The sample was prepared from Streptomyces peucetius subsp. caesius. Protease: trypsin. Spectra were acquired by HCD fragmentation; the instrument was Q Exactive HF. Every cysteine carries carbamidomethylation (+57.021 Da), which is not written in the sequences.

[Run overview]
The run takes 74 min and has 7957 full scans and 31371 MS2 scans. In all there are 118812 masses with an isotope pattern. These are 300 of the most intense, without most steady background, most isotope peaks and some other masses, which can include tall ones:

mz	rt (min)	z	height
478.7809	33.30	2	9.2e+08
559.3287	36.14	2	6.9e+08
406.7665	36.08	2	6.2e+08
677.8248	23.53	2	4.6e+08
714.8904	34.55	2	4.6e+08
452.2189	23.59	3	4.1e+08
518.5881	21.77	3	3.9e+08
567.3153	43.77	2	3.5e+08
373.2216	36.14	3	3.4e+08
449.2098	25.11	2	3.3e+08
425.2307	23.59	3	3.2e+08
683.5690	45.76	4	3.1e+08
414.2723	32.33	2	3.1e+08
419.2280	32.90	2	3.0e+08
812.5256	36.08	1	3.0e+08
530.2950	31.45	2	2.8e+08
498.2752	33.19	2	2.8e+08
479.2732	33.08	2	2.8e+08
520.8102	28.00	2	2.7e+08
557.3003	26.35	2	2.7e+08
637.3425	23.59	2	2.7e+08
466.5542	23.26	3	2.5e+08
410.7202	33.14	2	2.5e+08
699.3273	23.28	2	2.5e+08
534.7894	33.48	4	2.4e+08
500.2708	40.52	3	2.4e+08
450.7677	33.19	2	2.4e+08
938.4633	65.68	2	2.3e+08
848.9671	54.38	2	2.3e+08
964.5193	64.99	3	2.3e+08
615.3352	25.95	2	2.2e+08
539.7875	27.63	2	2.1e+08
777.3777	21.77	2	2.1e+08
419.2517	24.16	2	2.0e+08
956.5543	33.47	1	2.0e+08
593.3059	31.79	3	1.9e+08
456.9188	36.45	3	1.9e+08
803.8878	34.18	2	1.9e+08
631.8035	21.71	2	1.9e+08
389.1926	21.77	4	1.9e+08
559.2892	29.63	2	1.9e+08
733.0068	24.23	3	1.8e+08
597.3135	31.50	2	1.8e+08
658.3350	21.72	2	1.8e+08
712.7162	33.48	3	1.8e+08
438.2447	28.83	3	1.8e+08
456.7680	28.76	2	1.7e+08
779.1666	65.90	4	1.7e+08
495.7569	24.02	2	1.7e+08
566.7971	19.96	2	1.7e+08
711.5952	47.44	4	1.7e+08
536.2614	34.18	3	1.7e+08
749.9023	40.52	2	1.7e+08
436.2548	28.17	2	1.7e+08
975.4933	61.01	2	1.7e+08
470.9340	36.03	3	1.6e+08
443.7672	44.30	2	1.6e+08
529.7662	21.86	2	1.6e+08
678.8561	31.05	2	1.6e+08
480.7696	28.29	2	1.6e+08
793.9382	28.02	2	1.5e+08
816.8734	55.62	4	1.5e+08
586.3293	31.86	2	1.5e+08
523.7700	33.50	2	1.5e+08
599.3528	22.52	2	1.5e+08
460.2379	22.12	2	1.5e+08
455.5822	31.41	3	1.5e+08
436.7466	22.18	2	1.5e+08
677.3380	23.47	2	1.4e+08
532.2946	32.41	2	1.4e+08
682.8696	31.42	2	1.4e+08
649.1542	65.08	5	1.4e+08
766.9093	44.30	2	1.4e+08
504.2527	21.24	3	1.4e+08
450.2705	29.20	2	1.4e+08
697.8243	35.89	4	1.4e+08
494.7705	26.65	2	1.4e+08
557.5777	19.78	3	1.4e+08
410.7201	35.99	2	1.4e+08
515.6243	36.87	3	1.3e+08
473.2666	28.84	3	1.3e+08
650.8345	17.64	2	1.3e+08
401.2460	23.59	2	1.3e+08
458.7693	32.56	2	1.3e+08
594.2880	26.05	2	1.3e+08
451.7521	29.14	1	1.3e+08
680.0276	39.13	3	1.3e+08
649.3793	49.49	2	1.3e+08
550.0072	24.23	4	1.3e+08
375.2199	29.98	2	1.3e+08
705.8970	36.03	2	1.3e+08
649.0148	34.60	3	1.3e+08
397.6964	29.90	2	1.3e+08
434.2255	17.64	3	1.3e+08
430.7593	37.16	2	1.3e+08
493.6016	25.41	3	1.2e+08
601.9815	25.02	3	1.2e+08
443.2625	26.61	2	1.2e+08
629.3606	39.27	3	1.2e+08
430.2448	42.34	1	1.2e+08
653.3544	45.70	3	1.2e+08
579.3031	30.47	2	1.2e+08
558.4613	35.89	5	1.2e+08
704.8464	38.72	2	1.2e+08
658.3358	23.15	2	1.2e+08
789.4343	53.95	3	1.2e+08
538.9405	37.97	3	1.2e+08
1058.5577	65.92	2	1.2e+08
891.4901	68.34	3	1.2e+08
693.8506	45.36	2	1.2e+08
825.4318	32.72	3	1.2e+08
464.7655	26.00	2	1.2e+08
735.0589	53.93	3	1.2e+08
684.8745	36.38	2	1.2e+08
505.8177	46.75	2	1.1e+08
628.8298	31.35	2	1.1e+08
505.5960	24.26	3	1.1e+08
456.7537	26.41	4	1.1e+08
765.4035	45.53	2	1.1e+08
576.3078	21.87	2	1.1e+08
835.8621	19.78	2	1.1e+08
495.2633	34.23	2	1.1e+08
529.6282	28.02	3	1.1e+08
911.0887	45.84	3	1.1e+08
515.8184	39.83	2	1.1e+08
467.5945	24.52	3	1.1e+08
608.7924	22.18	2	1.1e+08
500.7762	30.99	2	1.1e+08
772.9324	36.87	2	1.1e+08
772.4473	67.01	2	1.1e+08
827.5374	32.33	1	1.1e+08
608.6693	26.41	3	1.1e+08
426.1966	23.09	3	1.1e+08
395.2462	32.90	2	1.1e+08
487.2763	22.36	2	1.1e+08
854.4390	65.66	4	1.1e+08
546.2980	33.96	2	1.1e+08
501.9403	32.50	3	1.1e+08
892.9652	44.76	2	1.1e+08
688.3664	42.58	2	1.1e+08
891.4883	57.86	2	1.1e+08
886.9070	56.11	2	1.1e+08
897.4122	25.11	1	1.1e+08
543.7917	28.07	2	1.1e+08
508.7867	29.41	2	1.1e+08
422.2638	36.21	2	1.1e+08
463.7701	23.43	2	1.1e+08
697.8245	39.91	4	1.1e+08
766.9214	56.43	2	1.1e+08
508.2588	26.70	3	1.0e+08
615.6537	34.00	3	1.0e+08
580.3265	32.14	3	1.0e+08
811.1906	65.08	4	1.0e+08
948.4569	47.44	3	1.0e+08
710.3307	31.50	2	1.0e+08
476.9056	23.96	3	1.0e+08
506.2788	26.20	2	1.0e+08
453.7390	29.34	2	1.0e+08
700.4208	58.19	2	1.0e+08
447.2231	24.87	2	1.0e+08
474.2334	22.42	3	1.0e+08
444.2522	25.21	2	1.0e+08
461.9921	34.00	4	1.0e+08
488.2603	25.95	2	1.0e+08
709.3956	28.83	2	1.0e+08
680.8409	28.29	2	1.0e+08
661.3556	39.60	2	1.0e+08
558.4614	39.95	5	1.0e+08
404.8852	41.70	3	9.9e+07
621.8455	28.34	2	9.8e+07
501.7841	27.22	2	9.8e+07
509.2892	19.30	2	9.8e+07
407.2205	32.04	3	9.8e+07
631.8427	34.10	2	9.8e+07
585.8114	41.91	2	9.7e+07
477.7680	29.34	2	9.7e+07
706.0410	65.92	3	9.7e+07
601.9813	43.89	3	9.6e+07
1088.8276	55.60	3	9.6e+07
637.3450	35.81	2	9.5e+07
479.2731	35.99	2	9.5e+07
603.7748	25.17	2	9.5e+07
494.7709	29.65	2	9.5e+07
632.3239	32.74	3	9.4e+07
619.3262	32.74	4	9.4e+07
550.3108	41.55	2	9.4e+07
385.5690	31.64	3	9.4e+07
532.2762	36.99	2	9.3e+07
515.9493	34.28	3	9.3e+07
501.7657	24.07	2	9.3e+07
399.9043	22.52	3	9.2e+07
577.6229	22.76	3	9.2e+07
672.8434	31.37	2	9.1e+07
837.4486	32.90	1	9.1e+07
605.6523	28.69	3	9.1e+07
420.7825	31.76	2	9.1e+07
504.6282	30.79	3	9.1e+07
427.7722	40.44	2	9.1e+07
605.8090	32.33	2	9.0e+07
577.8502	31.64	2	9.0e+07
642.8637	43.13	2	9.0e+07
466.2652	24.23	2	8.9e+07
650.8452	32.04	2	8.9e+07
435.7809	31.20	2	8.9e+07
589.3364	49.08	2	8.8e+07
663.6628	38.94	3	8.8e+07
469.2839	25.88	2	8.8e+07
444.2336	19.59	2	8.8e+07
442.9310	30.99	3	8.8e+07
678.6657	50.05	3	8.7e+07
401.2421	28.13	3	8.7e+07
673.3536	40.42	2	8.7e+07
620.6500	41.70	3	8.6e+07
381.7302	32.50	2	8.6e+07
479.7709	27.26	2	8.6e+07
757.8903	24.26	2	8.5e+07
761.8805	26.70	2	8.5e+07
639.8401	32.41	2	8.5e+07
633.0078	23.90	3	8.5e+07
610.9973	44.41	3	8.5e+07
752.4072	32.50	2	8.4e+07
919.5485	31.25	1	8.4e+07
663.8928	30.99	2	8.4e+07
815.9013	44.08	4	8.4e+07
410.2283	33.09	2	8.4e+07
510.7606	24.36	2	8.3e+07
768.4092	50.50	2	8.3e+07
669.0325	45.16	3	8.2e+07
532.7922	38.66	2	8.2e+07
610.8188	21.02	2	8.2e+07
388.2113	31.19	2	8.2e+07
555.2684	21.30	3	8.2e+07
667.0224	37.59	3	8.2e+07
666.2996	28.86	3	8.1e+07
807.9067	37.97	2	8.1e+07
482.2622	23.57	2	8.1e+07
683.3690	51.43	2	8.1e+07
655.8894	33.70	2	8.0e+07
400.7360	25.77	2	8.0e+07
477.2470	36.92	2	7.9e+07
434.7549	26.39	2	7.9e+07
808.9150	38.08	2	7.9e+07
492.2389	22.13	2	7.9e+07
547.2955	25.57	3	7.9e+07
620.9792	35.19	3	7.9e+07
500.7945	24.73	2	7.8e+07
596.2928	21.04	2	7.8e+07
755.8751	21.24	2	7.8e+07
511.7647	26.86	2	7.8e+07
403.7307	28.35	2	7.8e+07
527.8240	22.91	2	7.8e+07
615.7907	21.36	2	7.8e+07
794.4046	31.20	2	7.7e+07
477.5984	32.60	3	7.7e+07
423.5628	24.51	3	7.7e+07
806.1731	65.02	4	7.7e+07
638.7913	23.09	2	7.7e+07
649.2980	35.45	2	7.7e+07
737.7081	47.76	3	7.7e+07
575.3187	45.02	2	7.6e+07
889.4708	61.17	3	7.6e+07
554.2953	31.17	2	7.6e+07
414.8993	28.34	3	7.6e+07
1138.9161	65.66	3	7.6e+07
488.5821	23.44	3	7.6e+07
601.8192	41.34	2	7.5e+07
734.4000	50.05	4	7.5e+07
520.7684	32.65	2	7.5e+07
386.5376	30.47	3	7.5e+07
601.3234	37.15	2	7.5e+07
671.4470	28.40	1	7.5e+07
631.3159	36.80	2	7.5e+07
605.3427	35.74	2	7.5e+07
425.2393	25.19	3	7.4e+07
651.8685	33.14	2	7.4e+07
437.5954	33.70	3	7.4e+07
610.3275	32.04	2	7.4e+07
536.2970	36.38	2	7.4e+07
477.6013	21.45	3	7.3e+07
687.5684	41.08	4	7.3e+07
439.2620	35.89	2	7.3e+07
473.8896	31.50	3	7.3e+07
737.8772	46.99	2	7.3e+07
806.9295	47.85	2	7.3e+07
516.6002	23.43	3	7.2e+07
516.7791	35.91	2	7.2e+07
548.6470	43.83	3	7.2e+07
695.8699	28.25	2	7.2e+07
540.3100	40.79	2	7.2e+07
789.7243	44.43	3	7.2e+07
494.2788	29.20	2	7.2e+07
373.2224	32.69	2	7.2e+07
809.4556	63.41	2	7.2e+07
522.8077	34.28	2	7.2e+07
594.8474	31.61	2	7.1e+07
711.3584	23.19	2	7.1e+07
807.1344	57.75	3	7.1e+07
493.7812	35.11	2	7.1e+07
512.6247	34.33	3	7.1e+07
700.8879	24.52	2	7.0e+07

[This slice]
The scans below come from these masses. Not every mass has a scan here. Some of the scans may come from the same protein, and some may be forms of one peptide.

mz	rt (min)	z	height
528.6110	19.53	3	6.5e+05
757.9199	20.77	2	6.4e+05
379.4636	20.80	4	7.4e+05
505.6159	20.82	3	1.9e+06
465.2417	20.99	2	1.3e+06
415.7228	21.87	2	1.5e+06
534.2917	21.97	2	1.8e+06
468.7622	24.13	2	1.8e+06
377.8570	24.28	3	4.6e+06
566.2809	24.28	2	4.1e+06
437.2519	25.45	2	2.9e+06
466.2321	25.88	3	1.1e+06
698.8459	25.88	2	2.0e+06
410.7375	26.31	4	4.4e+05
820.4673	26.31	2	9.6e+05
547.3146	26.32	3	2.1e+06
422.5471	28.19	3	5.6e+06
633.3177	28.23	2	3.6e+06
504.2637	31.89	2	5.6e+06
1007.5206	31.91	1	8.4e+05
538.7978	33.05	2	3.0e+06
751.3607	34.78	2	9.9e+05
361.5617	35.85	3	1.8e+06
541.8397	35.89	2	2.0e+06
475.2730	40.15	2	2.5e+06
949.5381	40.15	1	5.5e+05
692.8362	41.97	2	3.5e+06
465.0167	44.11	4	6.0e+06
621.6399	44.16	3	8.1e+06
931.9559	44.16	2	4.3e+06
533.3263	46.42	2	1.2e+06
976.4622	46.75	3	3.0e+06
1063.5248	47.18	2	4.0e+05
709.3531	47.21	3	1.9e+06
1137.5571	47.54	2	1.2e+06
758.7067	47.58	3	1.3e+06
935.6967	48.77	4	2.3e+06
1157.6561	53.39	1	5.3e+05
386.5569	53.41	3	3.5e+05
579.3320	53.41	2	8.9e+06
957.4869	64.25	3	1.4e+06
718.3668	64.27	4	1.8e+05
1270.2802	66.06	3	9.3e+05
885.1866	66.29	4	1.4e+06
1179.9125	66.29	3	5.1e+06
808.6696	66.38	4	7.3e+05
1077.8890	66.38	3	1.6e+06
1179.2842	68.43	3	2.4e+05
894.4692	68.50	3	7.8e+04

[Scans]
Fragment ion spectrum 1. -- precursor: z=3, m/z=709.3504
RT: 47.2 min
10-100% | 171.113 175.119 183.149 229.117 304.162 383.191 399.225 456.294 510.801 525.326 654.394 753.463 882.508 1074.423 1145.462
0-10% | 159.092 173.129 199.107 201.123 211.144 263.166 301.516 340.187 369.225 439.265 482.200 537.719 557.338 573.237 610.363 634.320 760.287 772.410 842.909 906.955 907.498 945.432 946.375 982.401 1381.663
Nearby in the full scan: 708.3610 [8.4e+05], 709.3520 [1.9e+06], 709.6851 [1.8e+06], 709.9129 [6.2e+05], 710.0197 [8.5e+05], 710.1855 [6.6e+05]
Fragment matches: y1+ +R at 175.119, y4+ +PIA at 456.294, y5+ +T at 557.338, y6+ +P at 654.394, y7+ +V at 753.463, y8+ +E at 882.508, b7+ at 760.287, b8+ +W at 946.375, b9+ +Q at 1074.423, b9++ at 537.719, b10+ +A at 1145.462, b10++ at 573.237, y4-NH3+ at 439.265, int AV at 171.113, int PI-CO at 183.149, int PT at 199.107, int VE-CO at 201.123, int PI at 211.144, int VE at 229.117, int AVEV at 399.225, Imm-W at 159.092
Top candidate: YGDTGHEWQAVEVPTPIAR
Match confidence: very high

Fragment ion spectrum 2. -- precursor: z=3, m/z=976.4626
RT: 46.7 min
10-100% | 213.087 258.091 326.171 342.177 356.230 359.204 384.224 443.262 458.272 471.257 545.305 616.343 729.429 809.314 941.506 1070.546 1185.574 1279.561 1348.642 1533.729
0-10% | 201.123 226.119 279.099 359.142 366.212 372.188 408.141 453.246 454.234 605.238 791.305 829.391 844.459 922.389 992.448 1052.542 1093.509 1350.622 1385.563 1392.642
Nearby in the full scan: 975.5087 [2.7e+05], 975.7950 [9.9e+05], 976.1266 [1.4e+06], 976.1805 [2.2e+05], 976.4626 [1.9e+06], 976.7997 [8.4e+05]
Fragment matches: y3+ +PSR at 359.204, y4+ +V at 458.272, y5+ +S at 545.305, y6+ +A at 616.343, y7+ +I at 729.429, y8+ +D at 844.459, y9+ +P at 941.506, y10+ +E at 1070.546, y11+ +D at 1185.574, y12+ +Y at 1348.642, y14+ +GQ at 1533.729, b4+ at 372.188, b5+ +V at 471.257, b8+ +PCT at 829.391, b9+ +Y at 992.448, b10+ +T at 1093.509, b12+ +AD at 1279.561, b13+ +I at 1392.642, y3-NH3+ at 342.177, y10-H2O+ at 1052.542, b2-H2O+ at 226.119, b5-H2O+ at 453.246, b5-NH3+ at 454.234, a5+ at 443.262, int PD at 213.087, int PC at 258.091, int YD at 279.099, int PDI at 326.171, int KGAV at 356.230, int YDE at 408.141
Top candidate: DKGAVPCTYTADIGQYDEPDIASVPSR selected as M+2
Match confidence: very high

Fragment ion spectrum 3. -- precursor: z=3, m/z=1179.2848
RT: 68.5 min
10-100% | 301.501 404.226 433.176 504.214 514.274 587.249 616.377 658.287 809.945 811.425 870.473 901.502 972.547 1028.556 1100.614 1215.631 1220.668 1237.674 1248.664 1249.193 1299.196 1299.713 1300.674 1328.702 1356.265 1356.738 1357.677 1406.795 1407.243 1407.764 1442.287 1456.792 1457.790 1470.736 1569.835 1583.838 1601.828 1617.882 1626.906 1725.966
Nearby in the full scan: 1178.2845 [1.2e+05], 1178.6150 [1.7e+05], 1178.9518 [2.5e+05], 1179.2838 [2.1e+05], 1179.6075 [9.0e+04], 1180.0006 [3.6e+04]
Fragment matches: y4+ at 514.274, y8+ at 870.473, y12+ at 1300.674, y13+ +G at 1357.677, y14+ +I at 1470.736, y15+ +L at 1583.838
Top candidate: ATGEQLLIDAAAEPDTLLQLIGDDSIASVVTTHR selected as M+2
Match confidence: low
Other possibilities: ATGEQ(+0.98)LLIDAAAEPDTLLQLIGDDSIASVVTTHR selected as M+1 (very low); ATGEQLLIDAAAEPDTLLQ(+0.98)LIGDDSIASVVTTHR selected as M+1 (very low)

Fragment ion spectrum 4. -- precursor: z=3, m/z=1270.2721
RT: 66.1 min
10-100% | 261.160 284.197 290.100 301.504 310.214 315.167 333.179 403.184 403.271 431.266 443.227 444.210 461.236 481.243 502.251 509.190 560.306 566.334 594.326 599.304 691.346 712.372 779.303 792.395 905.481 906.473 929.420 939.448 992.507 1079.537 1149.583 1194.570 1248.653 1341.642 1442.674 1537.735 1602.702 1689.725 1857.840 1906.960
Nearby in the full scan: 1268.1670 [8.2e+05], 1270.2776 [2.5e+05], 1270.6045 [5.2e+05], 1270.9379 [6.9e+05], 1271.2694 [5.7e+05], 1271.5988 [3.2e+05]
Fragment matches: y3+ +EGK at 333.179, y4+ +Q at 461.236, y5+ +V at 560.306, y6+ +M at 691.346, y7+ +T at 792.395, y8+ +L at 905.481, y9+ +S at 992.507, y10+ +S at 1079.537, y11+ +D at 1194.570, y12+ +F at 1341.642, y13+ +T at 1442.674, y14+ +C at 1602.702, y15+ +S at 1689.725, y17+ +PA at 1857.840, y17++ at 929.420, b3+ +GIL at 284.197, b4+ +F at 431.266, b5+ +Y at 594.326, b8+ +TED at 939.448, b10+ +PI at 1149.583, b11+ +V at 1248.653, b14+ +SSD at 1537.735, y3-H2O+ at 315.167, y4-H2O+ at 443.227, y4-NH3+ at 444.210, a4+ at 403.271, a5+ at 566.334, int LF at 261.160, int SSD at 290.100, int PIV at 310.214, int SSDI at 403.184, int YTED at 509.190, int PIVSSD at 599.304
Top candidate: GILFYTEDPIVSSDIVSDPASCTFDSSLTMVQEGK
Match confidence: very high

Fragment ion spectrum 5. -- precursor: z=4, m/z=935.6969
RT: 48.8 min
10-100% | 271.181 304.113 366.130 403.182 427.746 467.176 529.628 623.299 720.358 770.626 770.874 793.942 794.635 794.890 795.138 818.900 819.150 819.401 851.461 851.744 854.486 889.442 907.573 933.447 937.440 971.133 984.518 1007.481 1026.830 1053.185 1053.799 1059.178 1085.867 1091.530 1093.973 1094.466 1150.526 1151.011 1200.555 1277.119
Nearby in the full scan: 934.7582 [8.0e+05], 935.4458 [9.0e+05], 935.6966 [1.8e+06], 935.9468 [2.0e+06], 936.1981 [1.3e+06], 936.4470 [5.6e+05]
Fragment matches: y4++ at 271.181, y7+ +PSE at 854.486, y7++ at 427.746, y13++ at 793.942, y13+++ at 529.628, y14++ +D at 851.461, y22++ at 1277.119, y22+++ at 851.744, y27+++ at 1026.830, y28+++ +P at 1059.178, y29+++ +P at 1091.530, b3+ +SYD at 366.130, b4+ +T at 467.176, int PPALED at 623.299
Top candidate: SYDTPPPALEDGTEFSQSDDARYQTIPSELRPR selected as M+1
Match confidence: high

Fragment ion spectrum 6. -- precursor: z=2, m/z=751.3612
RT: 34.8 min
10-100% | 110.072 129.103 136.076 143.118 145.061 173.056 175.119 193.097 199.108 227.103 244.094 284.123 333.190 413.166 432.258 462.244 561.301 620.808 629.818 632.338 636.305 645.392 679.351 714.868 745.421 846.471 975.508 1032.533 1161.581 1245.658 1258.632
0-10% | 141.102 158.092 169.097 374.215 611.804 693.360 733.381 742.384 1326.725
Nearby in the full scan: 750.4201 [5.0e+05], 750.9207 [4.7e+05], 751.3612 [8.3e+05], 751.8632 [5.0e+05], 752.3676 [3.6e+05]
Fragment matches: y1+ +R at 175.119, y3+ +SA at 333.190, y4+ +V at 432.258, y5+ +E at 561.301, y6+ +A at 632.338, y7+ +L at 745.421, y8+ +T at 846.471, y9+ +E at 975.508, y10+ +G at 1032.533, y11+ +E at 1161.581, y12+ +P at 1258.632, y12++ at 629.818, b2+ +DG at 173.056, b3+ +A at 244.094, y1-NH3+ at 158.092, y12-H2O++ at 620.808, a2+ at 145.061, int AP-CO at 141.102, int AP at 169.097, int PE-CO at 199.108, int PE at 227.103, int PEG at 284.123, int PEGE at 413.166
Top candidate: DGAPEGETLAEVSAR
Match confidence: very high

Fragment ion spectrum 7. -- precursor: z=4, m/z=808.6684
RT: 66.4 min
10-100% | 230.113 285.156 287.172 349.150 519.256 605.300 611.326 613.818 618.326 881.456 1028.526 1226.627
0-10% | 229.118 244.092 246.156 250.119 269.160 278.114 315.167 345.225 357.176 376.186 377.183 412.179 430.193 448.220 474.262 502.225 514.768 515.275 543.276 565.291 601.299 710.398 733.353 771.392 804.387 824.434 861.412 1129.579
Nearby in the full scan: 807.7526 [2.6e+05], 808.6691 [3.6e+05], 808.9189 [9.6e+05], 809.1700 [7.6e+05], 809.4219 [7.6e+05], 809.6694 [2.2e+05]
Fragment matches: y2+ +AR at 246.156, y3+ +V at 345.225, y4+ +E at 474.262, y5+ +H at 611.326, y6+ +V at 710.398, y7+ +N at 824.434, y8+ +G at 881.456, y9+ +F at 1028.526, y9++ at 514.768, y10+ +T at 1129.579, y10++ at 565.291, y11+ +P at 1226.627, y11++ at 613.818, b3+ +AVN at 285.156, b4+ +Y at 448.220, b5+ +A at 519.256, b6+ +V at 618.326, b7+ +D at 733.353, b8+ +A at 804.387, b9+ +G at 861.412, y11-NH3++ at 605.300, b5-NH3+ at 502.225, b6-NH3+ at 601.299, int LD at 229.118, int TQ at 230.113, int DAG at 244.092, int NY-CO at 250.119, int NY at 278.114, int IGSG at 315.167, int NYA at 349.150, int AVDA at 357.176, int FLD at 376.186, int VNY at 377.183
Top candidate: AVNYAVDAGITQFLDIGSGIPTFGNVHEVAR
Match confidence: very high

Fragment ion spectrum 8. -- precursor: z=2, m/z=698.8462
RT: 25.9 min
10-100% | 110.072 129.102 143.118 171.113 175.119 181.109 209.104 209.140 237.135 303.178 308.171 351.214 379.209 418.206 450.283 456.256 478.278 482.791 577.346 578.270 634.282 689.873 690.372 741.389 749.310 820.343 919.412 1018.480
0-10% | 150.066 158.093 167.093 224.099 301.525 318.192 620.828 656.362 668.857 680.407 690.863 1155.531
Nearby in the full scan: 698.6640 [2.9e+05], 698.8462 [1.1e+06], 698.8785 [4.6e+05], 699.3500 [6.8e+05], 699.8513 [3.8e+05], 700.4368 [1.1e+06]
Fragment matches: y1+ +R at 175.119, y3+ +GA at 303.178, y4+ +D at 418.206, y6+ +TD at 634.282, y7+ +D at 749.310, y8+ +A at 820.343, y9+ +V at 919.412, y10+ +V at 1018.480, y11+ +H at 1155.531, y11++ at 578.270, b2+ +GL at 171.113, b4+ +AH at 379.209, b5+ +V at 478.278, b6+ +V at 577.346, y1-NH3+ at 158.093, a2+ at 143.118, a4+ at 351.214, a5+ at 450.283, int AH-CO at 181.109, int AH at 209.104, int HV-CO at 209.140, int HV at 237.135, int AHV at 308.171, Imm-H at 110.072
Top candidate: GLAHVVADTDDGAR
Match confidence: very high

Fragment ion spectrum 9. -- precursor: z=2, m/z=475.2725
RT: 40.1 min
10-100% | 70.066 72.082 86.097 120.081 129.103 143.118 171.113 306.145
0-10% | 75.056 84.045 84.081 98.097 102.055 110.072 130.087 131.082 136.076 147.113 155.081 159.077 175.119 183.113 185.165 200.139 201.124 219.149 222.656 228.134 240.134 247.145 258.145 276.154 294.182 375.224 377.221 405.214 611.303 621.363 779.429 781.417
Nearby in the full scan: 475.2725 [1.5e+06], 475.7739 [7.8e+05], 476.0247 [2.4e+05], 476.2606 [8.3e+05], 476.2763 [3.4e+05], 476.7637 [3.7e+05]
Fragment matches: y1+ +K at 147.113, y2+ +E at 276.154, y3+ +V at 375.224, y5+ +FV at 621.363, y7+ +SA at 779.429, b2+ +GI at 171.113, b3+ +S at 258.145, y1-H2O+ at 129.103, y1-NH3+ at 130.087, b3-H2O+ at 240.134, a2+ at 143.118, int SA-CO at 131.082, int SA at 159.077, int IS-H2O at 183.113, int IS at 201.124, int FV-CO at 219.149, int FV at 247.145, int SAF at 306.145, int SAFV at 405.214, Imm-V at 72.082, Imm-E-H2O at 84.045, Imm-K-NH3 at 84.081, Imm-L/I at 86.097, Imm-E at 102.055, Imm-F at 120.081
Top candidate: GISAFVVEK
Match confidence: very high

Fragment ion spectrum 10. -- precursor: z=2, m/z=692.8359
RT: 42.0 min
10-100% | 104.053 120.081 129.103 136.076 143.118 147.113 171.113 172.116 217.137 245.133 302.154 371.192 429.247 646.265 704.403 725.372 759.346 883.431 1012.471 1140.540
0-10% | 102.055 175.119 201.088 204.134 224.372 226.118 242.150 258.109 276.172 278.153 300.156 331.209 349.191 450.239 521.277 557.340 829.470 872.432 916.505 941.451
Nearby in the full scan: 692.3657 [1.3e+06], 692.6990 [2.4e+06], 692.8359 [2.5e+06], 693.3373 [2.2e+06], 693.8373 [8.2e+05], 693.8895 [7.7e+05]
Fragment matches: y1+ +K at 147.113, y2+ +M at 278.153, y3+ +A at 349.191, y4+ +T at 450.239, y5+ +A at 521.277, y7+ +GF at 725.372, y9+ +GT at 883.431, y10+ +E at 1012.471, y12+ +GA at 1140.540, b2+ +MI at 245.133, b3+ +G at 302.154, y1-H2O+ at 129.103, a2+ at 217.137, int IG-CO at 143.118, int IG at 171.113, int AE at 201.088, int IGA at 242.150, int GAE at 258.109, int IGAE at 371.192, Imm-E at 102.055, Imm-M at 104.053, Imm-F at 120.081
Top candidate: MIGAEGTGFATAMK
Match confidence: very high
Another precursor seems to contribute: GMERGDLLSANGGIFKPQGK/3 at m/z 692.37, with y2+ at 204.134, y4+ at 429.247, y5+ at 557.340, b6+ at 646.265, b7+ at 759.346, b8+ at 872.432

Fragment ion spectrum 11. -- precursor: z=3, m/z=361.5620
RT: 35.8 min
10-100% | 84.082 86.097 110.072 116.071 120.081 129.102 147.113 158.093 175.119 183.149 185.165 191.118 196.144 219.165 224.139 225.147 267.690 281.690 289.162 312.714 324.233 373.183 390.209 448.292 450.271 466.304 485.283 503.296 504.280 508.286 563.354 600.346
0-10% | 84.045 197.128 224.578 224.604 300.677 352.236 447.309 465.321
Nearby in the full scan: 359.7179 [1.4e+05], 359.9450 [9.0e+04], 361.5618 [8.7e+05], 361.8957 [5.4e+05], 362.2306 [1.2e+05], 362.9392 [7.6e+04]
Fragment matches: y1+ +R at 175.119, y2+ +N at 289.162, y3+ +T at 390.209, y4+ +L at 503.296, y5+ +P at 600.346, y5++ at 300.677, y1-NH3+ at 158.093, y3-NH3+ at 373.183, y4-H2O+ at 485.283, b2-H2O+ at 224.139, b3-H2O+ at 352.236, b4-H2O+ at 465.321, b4-NH3+ at 466.304, b5-NH3+ at 563.354, b5-H2O++ at 281.690, Imm-Q-NH3 at 84.045, Imm-K-NH3 at 84.082, Imm-L/I at 86.097
Top candidate: QIKLPLTNR
Match confidence: very high

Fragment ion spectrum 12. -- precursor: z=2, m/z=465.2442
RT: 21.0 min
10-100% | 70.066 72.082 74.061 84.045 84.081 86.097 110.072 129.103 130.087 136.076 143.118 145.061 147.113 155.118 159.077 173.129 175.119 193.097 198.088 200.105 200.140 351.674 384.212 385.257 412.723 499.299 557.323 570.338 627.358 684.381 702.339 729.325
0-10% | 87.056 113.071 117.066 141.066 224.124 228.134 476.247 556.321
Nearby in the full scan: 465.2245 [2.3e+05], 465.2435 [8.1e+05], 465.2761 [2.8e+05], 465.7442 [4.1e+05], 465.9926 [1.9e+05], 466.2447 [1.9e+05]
Fragment matches: y1+ +R at 175.119, y3+ +PL at 385.257, y4+ +N at 499.299, y5+ +A at 570.338, y6+ +G at 627.358, y7+ +G at 684.381, b2+ +SG at 145.061, y8-H2O++ at 384.212, y9-H2O++ at 412.723, a2+ at 117.066, int GT-H2O at 141.066, int GT at 159.077, Imm-P at 70.066, Imm-T at 74.061, Imm-L/I at 86.097, Imm-N at 87.056
Top candidate: SGTGGANPLR
Match confidence: very high

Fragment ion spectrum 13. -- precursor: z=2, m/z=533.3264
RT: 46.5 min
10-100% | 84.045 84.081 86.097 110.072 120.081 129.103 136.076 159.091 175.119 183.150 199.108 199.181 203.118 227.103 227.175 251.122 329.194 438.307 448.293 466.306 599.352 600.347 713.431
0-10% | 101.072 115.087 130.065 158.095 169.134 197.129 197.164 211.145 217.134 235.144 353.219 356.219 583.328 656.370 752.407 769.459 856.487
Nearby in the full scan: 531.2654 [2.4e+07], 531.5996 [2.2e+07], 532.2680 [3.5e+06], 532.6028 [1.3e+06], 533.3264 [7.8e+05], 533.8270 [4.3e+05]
Fragment matches: y1+ +R at 175.119, y5+ at 600.347, y6+ +L at 713.431, b3+ +(-17.03)-QIK at 353.219, b4+ +L at 466.306, y1-NH3+ at 158.095, b4-H2O+ at 448.293, a1+ at 84.045, a2+ at 197.129, a4+ at 438.307, Imm-K-NH3 at 84.081, Imm-L/I at 86.097, Imm-Q at 101.072
Top candidate: (-17.03)-QIKLPLTNR
Match confidence: high

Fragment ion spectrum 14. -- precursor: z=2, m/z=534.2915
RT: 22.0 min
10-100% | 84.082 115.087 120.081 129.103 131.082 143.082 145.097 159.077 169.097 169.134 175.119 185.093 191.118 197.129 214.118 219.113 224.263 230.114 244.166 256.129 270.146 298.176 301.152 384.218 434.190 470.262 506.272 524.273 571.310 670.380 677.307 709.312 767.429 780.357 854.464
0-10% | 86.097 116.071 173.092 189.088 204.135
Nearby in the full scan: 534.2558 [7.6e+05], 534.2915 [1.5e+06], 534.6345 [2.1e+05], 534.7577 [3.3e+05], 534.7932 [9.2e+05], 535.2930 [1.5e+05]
Fragment matches: y2+ +PK at 244.166, y4+ +PE at 470.262, y5+ +T at 571.310, y6+ +V at 670.380, y7+ +P at 767.429, y7++ at 384.218, y8+ +S at 854.464, b2+ +AA at 143.082, b3+ +A at 214.118, b4+ +S at 301.152, y1-H2O+ at 129.103, a2+ at 115.087, int AS-CO at 131.082, int AS at 159.077, int PV-CO at 169.134, int SP at 185.093, int PV at 197.129, int AAS at 230.114, int ASP at 256.129, int PVT at 298.176, int PVTPE at 524.273, Imm-K-NH3 at 84.082
Top candidate: AAASPVTPEPK
Match confidence: very high

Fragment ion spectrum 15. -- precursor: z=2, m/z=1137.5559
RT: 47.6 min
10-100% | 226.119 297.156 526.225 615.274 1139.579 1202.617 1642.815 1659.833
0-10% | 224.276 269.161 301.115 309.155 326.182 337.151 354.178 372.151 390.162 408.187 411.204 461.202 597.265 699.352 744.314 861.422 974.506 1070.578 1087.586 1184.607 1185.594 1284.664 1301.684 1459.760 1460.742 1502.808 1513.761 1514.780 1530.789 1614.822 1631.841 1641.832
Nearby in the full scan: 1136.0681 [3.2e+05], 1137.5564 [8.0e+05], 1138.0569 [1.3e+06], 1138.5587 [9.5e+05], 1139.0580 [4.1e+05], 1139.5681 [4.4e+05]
Fragment matches: y5+ at 390.162, y6+ +A at 461.202, y8+ +PG at 615.274, y9+ +E at 744.314, b7+ at 861.422, b8+ +L at 974.506, b9+ +L at 1087.586, b10+ +D at 1202.617, b11+ +V at 1301.684, b13+ +SA at 1459.760, b14+ +A at 1530.789, b15+ +E at 1659.833, y4-H2O+ at 301.115, y5-H2O+ at 372.151, y8-H2O+ at 597.265, b10-H2O+ at 1184.607, b10-NH3+ at 1185.594, b11-NH3+ at 1284.664, b14-NH3+ at 1513.761, b15-H2O+ at 1641.832, b15-NH3+ at 1642.815, a15+ at 1631.841, int PGA at 226.119, int PGAA at 297.156, int PGAAG at 354.178
Top candidate: QAVDRYQLLDVSAAEPGAAGGDA
Match confidence: high

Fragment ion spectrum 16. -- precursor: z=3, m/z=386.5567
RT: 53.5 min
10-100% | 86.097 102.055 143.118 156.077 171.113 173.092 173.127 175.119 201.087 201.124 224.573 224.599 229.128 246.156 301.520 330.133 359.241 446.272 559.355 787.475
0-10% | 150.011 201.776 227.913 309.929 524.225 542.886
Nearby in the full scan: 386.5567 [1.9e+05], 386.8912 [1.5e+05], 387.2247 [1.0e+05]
Fragment matches: y1+ +R at 175.119, y2+ +A at 246.156, y3+ +I at 359.241, y4+ +S at 446.272, y5+ +I at 559.355, y7+ +EV at 787.475, b2+ +GL at 171.113, y2-NH3+ at 229.128, a2+ at 143.118, int AE-CO at 173.092, int IS-CO at 173.127, int AE at 201.087, int IS at 201.124, Imm-L/I at 86.097, Imm-E at 102.055
Top candidate: GLAEEVISIAR
Match confidence: very high

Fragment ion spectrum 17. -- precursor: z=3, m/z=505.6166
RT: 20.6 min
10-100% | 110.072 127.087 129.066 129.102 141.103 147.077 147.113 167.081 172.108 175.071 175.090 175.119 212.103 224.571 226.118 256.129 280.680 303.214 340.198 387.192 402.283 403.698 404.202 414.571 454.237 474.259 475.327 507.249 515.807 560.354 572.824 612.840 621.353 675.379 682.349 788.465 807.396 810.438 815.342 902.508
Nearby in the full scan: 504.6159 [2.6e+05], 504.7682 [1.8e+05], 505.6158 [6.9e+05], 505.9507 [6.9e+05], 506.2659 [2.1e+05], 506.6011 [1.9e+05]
Fragment matches: y1+ +R at 175.119, y2+ +K at 303.214, y3+ +V at 402.283, y5+ +SA at 560.354, y5++ at 280.680, y6+ +D at 675.379, y7+ +I at 788.465, y8+ +N at 902.508, y9++ +K at 515.807, y10++ +N at 572.824, y11++ +P at 621.353, y11+++ at 414.571, b2+ +SS at 175.071, y11-NH3++ at 612.840, b3-H2O+ at 256.129, a2+ at 147.077, int PN at 212.103, int PNK at 340.198, int PNKNID at 682.349
Top candidate: SSVPNKNIDSAVKR
Match confidence: very high

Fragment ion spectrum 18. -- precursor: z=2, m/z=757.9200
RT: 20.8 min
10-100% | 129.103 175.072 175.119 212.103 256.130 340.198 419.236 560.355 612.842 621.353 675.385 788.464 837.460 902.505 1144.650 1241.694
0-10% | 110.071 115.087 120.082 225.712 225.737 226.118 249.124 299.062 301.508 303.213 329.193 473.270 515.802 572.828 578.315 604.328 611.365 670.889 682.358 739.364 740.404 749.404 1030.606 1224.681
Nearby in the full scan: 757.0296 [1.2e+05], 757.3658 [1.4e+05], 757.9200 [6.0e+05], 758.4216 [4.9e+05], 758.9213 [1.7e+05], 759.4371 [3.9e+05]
The same neutral mass as scan 17, in a different charge state and at about the same time. Recurring here: that scan's y2+, y5+, y6+, y7+, y8+, y9++, y10++ and y11++.
Fragment matches: y1+ +R at 175.119, y2+ +K at 303.213, y5+ +SAV at 560.355, y6+ +D at 675.385, y7+ +I at 788.464, y8+ +N at 902.505, y9+ +K at 1030.606, y9++ at 515.802, y10+ +N at 1144.650, y10++ at 572.828, y11+ +P at 1241.694, y11++ at 621.353, y12++ +V at 670.889, b2+ +SS at 175.072, y11-NH3+ at 1224.681, y11-NH3++ at 612.842, b3-H2O+ at 256.130, precursor-NH3++ at 749.404, int PN at 212.103, int PNK at 340.198, int PNKNID at 682.358
Top candidate: SSVPNKNIDSAVKR
Match confidence: very high

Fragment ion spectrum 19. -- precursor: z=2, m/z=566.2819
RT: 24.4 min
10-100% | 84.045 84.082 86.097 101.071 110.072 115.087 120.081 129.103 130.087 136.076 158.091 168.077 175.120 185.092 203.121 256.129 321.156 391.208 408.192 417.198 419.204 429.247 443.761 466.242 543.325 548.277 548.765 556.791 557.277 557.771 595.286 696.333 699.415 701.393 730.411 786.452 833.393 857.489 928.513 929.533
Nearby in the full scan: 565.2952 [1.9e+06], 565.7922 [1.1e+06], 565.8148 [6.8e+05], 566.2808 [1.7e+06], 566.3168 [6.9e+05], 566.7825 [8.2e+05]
Fragment matches: y1+ +R at 175.120, y4+ +SFG at 466.242, y5+ +E at 595.286, y6+ +T at 696.333, y7+ +H at 833.393, y7++ at 417.198, y7-H2O++ at 408.192, b2-H2O+ at 168.077, b4-NH3+ at 419.204, a1+ at 101.071, a2+ at 158.091, precursor-H2O++ at 557.277, precursor-NH3++ at 557.771, Imm-E-H2O at 84.045, Imm-L/I at 86.097, Imm-H at 110.072, Imm-F at 120.081
Top candidate: QGLHTESFGR
Match confidence: very high

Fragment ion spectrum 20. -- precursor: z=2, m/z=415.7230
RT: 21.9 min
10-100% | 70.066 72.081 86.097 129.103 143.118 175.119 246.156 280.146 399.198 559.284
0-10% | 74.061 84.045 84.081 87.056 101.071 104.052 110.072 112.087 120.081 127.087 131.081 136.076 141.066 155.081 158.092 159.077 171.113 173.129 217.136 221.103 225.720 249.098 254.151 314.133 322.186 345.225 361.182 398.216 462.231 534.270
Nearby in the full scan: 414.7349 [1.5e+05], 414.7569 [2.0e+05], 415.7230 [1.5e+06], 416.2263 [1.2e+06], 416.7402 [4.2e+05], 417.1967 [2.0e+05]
Fragment matches: y1+ +R at 175.119, y2+ +A at 246.156, y3+ +D at 361.182, y4+ +T at 462.231, y5+ +P at 559.284, y5++ at 280.146, b2+ +AS at 159.077, y1-NH3+ at 158.092, b2-H2O+ at 141.066, b3-H2O+ at 254.151, a2+ at 131.081, int PTD at 314.133, Imm-P at 70.066, Imm-T at 74.061, Imm-L/I at 86.097, Imm-R-NH3 at 112.087
Top candidate: ASLPTDAR
Match confidence: very high

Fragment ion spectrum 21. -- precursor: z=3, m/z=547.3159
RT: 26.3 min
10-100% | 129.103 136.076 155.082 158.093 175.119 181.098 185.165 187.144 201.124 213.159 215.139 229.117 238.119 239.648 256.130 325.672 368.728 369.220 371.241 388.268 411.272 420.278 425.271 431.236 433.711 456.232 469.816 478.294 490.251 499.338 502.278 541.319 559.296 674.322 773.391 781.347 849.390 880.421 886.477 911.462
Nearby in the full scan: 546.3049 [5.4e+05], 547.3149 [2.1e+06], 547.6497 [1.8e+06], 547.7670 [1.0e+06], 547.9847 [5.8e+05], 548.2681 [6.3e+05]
Fragment matches: y1+ +R at 175.119, y4+ +AGQ at 431.236, y5+ +A at 502.278, y6+ +G at 559.296, y7+ +D at 674.322, y8+ +V at 773.391, y9+ +L at 886.477, b3+ +RTI at 371.241, b4+ +K at 499.338, b10++ at 541.319, y1-NH3+ at 158.093, b7-H2O++ at 368.728, b7-NH3++ at 369.220, b8-H2O++ at 425.271, int PG at 155.082, int LV-CO at 185.165, int TI-CO at 187.144, int LV at 213.159, int TI at 215.139, int PGT-H2O at 238.119, int PGT at 256.130
Top candidate: RTIKPGTLVDGAAGQR
Match confidence: very high

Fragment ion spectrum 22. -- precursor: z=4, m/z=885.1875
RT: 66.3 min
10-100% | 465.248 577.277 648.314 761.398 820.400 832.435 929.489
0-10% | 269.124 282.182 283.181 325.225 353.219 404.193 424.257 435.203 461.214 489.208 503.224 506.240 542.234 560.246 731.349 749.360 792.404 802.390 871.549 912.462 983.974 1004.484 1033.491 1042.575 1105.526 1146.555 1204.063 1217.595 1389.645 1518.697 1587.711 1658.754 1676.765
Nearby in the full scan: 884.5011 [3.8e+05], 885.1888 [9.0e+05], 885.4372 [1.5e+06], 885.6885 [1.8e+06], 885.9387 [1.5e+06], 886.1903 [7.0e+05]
Fragment matches: y3+ +MER at 435.203, y4+ +A at 506.240, y5+ +A at 577.277, y6+ +A at 648.314, y7+ +I at 761.398, y8+ +A at 832.435, y9+ +P at 929.489, y9++ at 465.248, y10+ +L at 1042.575, b8+ at 749.360, b9+ +A at 820.400, b11+ +PS at 1004.484, y4-NH3+ at 489.208, y5-NH3+ at 560.246, y9-NH3+ at 912.462, b8-H2O+ at 731.349, b9-H2O+ at 802.390, b24-H2O++ at 1204.063, a9+ at 792.404, int GPGG at 269.124, int ALP at 282.182, int ALPA at 353.219, int PAIAA at 424.257, int PGGGYA at 503.224
Top candidate: FLGPGGGYAPSPEADWHLLAGDESALPAIAAAMER
Match confidence: high

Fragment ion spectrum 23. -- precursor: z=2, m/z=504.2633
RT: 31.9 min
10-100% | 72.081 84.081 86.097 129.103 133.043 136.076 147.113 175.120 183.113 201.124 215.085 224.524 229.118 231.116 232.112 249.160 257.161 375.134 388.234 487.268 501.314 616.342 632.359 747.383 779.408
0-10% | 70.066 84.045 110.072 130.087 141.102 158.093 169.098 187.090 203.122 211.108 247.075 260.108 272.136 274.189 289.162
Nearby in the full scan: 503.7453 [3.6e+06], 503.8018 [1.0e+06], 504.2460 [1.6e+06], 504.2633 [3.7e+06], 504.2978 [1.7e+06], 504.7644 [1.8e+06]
Fragment matches: y1+ +R at 175.120, y2+ +V at 274.189, y3+ +N at 388.234, y5+ +LD at 616.342, y6+ +Y at 779.408, b2+ +EV at 229.118, y1-NH3+ at 158.093, y2-NH3+ at 257.161, b2-H2O+ at 211.108, a2+ at 201.124, Imm-V at 72.081, Imm-E-H2O at 84.045, Imm-L/I at 86.097, Imm-Y at 136.076
Top candidate: EVYLDNVR
Match confidence: very high
Another precursor seems to contribute: CVDMIVNR/2 at m/z 503.75, with b2+ at 260.108, y2+ at 289.162, b3+ at 375.134, y4+ at 501.314, y5+ at 632.359, y6+ at 747.383

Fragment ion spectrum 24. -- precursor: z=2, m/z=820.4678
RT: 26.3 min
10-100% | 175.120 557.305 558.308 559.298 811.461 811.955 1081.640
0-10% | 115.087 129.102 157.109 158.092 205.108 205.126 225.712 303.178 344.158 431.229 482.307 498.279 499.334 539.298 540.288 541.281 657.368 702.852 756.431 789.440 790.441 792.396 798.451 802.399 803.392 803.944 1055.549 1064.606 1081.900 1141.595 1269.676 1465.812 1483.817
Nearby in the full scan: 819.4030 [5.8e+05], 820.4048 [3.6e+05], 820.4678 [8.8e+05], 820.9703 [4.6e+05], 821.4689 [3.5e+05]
Same neutral mass as scan 21, at another charge and at about the same time. Recurring here: scan 21's b4+, y1+, y4+ and y6+.
Fragment matches: y1+ +R at 175.120, y2+ +Q at 303.178, y4+ +AG at 431.229, y6+ +GA at 559.298, y12+ at 1141.595, y13+ +K at 1269.676, y15+ +TI at 1483.817, b4+ at 499.334, b10+ at 1081.640, b15+ at 1465.812, y1-H2O+ at 157.109, y1-NH3+ at 158.092, b4-NH3+ at 482.307, b10-NH3+ at 1064.606, precursor-H2O++ at 811.461, precursor-NH3++ at 811.955
Top candidate: RTIKPGTLVDGAAGQR
Match confidence: high

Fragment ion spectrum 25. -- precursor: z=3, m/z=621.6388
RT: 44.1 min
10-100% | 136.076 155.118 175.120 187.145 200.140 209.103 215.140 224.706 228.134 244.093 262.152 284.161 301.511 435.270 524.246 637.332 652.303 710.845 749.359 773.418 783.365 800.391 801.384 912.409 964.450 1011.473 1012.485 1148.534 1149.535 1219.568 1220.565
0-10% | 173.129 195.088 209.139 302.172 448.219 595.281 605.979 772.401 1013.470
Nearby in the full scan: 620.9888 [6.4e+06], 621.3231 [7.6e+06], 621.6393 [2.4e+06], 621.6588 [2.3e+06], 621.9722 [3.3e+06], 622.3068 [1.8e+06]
Fragment matches: y1+ +R at 175.120, y4+ +SGE at 448.219, y5+ +F at 595.281, y6+ +G at 652.303, y7+ +P at 749.359, y9+ +TN at 964.450, b2+ +HG at 195.088, b5+ +SLE at 524.246, b6+ +L at 637.332, b7+ +Y at 800.391, a7+ at 772.401, Imm-Y at 136.076
Top candidate: HGSLELYVTNPGFSGER
Match confidence: very high

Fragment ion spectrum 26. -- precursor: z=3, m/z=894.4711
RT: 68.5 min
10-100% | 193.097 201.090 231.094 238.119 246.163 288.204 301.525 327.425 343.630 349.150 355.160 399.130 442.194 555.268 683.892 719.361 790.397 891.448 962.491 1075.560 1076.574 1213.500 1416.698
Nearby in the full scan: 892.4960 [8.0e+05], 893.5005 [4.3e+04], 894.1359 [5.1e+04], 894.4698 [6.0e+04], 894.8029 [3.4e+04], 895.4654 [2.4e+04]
Fragment matches: none
Top candidate: not identified

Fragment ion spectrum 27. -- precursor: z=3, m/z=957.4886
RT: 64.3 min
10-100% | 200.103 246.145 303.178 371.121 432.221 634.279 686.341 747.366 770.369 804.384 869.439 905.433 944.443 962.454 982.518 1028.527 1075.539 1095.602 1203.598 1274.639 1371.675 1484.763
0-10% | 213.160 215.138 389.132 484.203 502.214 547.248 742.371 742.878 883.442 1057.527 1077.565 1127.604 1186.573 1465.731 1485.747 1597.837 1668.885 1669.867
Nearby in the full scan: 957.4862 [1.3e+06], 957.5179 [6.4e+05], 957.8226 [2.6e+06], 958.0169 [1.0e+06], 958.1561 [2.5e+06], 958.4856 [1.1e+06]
Fragment matches: y3+ +GAR at 303.178, y4+ +E at 432.221, y5+ +D at 547.248, y6+ +S at 634.279, y7+ +L at 747.366, y8+ +G at 804.384, y9+ +T at 905.433, y10+ +G at 962.454, y11+ +I at 1075.539, y12+ +Q at 1203.598, y13+ +A at 1274.639, b2+ +VL at 213.160, b8+ at 770.369, b9+ +V at 869.439, b10+ +L at 982.518, b11+ +I at 1095.602, y10-H2O+ at 944.443, y11-H2O+ at 1057.527, y12-NH3+ at 1186.573, b15-H2O+ at 1465.731, a8+ at 742.371, int AQ at 200.103, int TI at 215.138, int DGDT at 389.132
Top candidate: VLGGEAQDVLIDGDTIAQIGTGLSDEGAR
Match confidence: very high

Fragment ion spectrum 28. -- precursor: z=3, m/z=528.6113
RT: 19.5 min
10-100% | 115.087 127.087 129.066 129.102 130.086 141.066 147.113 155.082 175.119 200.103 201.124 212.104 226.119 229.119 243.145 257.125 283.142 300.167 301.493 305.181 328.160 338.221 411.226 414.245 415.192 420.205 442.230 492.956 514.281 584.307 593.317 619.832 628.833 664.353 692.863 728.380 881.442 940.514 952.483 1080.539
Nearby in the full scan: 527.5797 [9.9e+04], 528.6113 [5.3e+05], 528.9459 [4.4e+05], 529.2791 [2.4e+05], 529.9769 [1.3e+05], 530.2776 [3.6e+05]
Fragment matches: y1+ +R at 175.119, y5+ at 664.353, y11++ at 692.863, y12++ +A at 728.380, b2+ +GA at 129.066, b3+ +A at 200.103, b4+ +G at 257.125
Top candidate: GAAGEQHRISRM(+15.99)VR
Match confidence: moderate

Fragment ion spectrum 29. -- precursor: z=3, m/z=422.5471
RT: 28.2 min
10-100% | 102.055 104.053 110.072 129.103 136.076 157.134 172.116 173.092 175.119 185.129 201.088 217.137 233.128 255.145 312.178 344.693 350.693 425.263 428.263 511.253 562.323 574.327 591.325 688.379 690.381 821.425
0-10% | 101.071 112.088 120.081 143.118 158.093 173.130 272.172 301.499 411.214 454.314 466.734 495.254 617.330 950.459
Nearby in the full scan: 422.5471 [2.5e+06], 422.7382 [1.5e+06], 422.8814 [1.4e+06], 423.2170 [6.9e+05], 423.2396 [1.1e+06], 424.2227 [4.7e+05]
Fragment matches: y1+ +R at 175.119, y2+ +H at 312.178, y3+ +L at 425.263, y4+ +H at 562.323, y5+ +Q at 690.381, y6+ +M at 821.425, y6++ at 411.214, y7+ +E at 950.459, y8++ +A at 511.253, y1-NH3+ at 158.093, y7-H2O++ at 466.734, a2+ at 217.137, int LA-CO at 157.134, int AE-CO at 173.092, int LA at 185.129, int AE at 201.088, Imm-Q at 101.071, Imm-E at 102.055, Imm-M at 104.053, Imm-H at 110.072, Imm-R-NH3 at 112.088
Top candidate: MLAEMQHLHR
Match confidence: very high

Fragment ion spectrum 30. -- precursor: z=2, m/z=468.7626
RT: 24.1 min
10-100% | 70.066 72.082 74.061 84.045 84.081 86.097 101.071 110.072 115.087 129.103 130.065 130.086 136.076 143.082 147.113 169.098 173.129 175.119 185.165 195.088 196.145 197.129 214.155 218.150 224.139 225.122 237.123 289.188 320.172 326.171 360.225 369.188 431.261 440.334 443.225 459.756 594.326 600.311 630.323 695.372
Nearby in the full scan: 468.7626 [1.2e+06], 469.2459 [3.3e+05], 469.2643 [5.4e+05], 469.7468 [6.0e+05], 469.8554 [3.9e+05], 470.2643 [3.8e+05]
Fragment matches: y1+ +K at 147.113, y2+ +A at 218.150, y3+ +A at 289.188, y4+ +A at 360.225, y5+ +A at 431.261, y6+ +Y at 594.326, y7+ +T at 695.372, y1-H2O+ at 129.103, y1-NH3+ at 130.086, b2-H2O+ at 224.139, b2-NH3+ at 225.122, b3-NH3+ at 326.171, b6-H2O+ at 630.323, a1+ at 101.071, a2+ at 214.155, precursor-H2O++ at 459.756, Imm-T at 74.061, Imm-Q-NH3 at 84.045, Imm-K-NH3 at 84.081, Imm-L/I at 86.097, Imm-Y at 136.076
Top candidate: QLTYAAAAK
Match confidence: very high

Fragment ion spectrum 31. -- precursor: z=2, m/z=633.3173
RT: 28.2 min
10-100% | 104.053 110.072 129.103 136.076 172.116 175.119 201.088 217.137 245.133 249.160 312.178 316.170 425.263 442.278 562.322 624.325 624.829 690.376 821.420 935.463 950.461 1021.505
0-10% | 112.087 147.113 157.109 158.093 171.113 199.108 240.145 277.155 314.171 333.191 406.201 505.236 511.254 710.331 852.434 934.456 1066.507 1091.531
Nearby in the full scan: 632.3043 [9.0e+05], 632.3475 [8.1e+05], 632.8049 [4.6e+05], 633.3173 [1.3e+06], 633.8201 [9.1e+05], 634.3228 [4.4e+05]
The same neutral mass as scan 29, at another charge and at about the same time. The peaks in common include that scan's y1+, y2+, y3+, y4+, y5+, y6+, y7+ and y8++.
Fragment matches: y1+ +R at 175.119, y2+ +H at 312.178, y3+ +L at 425.263, y4+ +H at 562.322, y5+ +Q at 690.376, y6+ +M at 821.420, y7+ +E at 950.461, y8+ +A at 1021.505, y8++ at 511.254, b2+ +ML at 245.133, b3+ +A at 316.170, y1-H2O+ at 157.109, y1-NH3+ at 158.093, a2+ at 217.137, int AE at 201.088, int LAE at 314.171, Imm-M at 104.053, Imm-H at 110.072, Imm-R-NH3 at 112.087
Top candidate: MLAEMQHLHR
Match confidence: very high

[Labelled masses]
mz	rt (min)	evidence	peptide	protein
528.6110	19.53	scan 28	GAAGEQHRISRM(+15.99)VR (uncertain)	-
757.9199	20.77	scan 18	SSVPNKNIDSAVKR	-
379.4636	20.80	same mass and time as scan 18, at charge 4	SSVPNKNIDSAVKR	-
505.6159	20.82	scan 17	SSVPNKNIDSAVKR	-
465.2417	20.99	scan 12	SGTGGANPLR	-
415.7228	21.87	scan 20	ASLPTDAR	-
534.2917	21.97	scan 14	AAASPVTPEPK	-
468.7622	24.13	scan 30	QLTYAAAAK	Acyl-CoA dehydrogenase (A0ABY6I660)
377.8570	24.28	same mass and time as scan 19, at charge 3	QGLHTESFGR	paaC
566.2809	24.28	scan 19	QGLHTESFGR	paaC
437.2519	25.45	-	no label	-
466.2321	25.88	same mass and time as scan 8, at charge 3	GLAHVVADTDDGAR	-
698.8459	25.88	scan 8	GLAHVVADTDDGAR	-
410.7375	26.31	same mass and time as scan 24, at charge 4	RTIKPGTLVDGAAGQR	-
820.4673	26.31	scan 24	RTIKPGTLVDGAAGQR	-
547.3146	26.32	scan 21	RTIKPGTLVDGAAGQR	-
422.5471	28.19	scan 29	MLAEMQHLHR	paaC
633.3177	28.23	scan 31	MLAEMQHLHR	paaC
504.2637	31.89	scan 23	EVYLDNVR	Acyl-CoA dehydrogenase (A0ABY6I660)
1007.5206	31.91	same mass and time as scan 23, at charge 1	EVYLDNVR	Acyl-CoA dehydrogenase (A0ABY6I660)
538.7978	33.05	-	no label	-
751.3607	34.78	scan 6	DGAPEGETLAEVSAR	-
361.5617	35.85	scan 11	QIKLPLTNR	-
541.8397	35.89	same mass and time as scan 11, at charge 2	QIKLPLTNR	-
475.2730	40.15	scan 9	GISAFVVEK	Acyl-CoA dehydrogenase (A0ABY6I660)
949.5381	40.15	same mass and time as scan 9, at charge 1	GISAFVVEK	Acyl-CoA dehydrogenase (A0ABY6I660)
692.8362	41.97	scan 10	MIGAEGTGFATAMK	Acyl-CoA dehydrogenase (A0ABY6I660)
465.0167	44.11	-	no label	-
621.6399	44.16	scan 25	HGSLELYVTNPGFSGER	-
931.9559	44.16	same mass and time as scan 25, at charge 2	HGSLELYVTNPGFSGER	-
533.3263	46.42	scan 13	(-17.03)-QIKLPLTNR	-
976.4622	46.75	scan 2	DKGAVPCTYTADIGQYDEPDIASVPSR selected as M+2	-
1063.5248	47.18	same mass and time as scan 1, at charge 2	YGDTGHEWQAVEVPTPIAR	-
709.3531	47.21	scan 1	YGDTGHEWQAVEVPTPIAR	-
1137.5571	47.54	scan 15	QAVDRYQLLDVSAAEPGAAGGDA	-
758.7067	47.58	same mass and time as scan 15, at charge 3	QAVDRYQLLDVSAAEPGAAGGDA	-
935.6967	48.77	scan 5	SYDTPPPALEDGTEFSQSDDARYQTIPSELRPR selected as M+1	-
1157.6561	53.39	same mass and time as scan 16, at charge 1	GLAEEVISIAR	-
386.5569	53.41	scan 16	GLAEEVISIAR	-
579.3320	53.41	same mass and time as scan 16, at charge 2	GLAEEVISIAR	-
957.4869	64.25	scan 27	VLGGEAQDVLIDGDTIAQIGTGLSDEGAR	-
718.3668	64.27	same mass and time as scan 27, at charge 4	VLGGEAQDVLIDGDTIAQIGTGLSDEGAR	-
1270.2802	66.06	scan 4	GILFYTEDPIVSSDIVSDPASCTFDSSLTMVQEGK	-
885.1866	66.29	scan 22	FLGPGGGYAPSPEADWHLLAGDESALPAIAAAMER	-
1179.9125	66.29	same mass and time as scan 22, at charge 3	FLGPGGGYAPSPEADWHLLAGDESALPAIAAAMER	-
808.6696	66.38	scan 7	AVNYAVDAGITQFLDIGSGIPTFGNVHEVAR	-
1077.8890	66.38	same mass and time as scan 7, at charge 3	AVNYAVDAGITQFLDIGSGIPTFGNVHEVAR	-
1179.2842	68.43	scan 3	ATGEQLLIDAAAEPDTLLQLIGDDSIASVVTTHR selected as M+2 (only a guess)	-
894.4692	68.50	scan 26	no label	-

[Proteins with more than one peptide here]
- Scans 9, 10, 23 and 30: 4 peptides of Acyl-CoA dehydrogenase (OGH68_13950, A0ABY6I660). These scans cover residues 186-194, 217-224, 230-243 and 303-311 of its 385 residues.
- Scans 19, 29 and 31: 2 peptides of Phenylacetate-CoA oxygenase subunit PaaC (paaC, A0ABY6ILK2). These scans cover residues 209-228 of its 235 residues.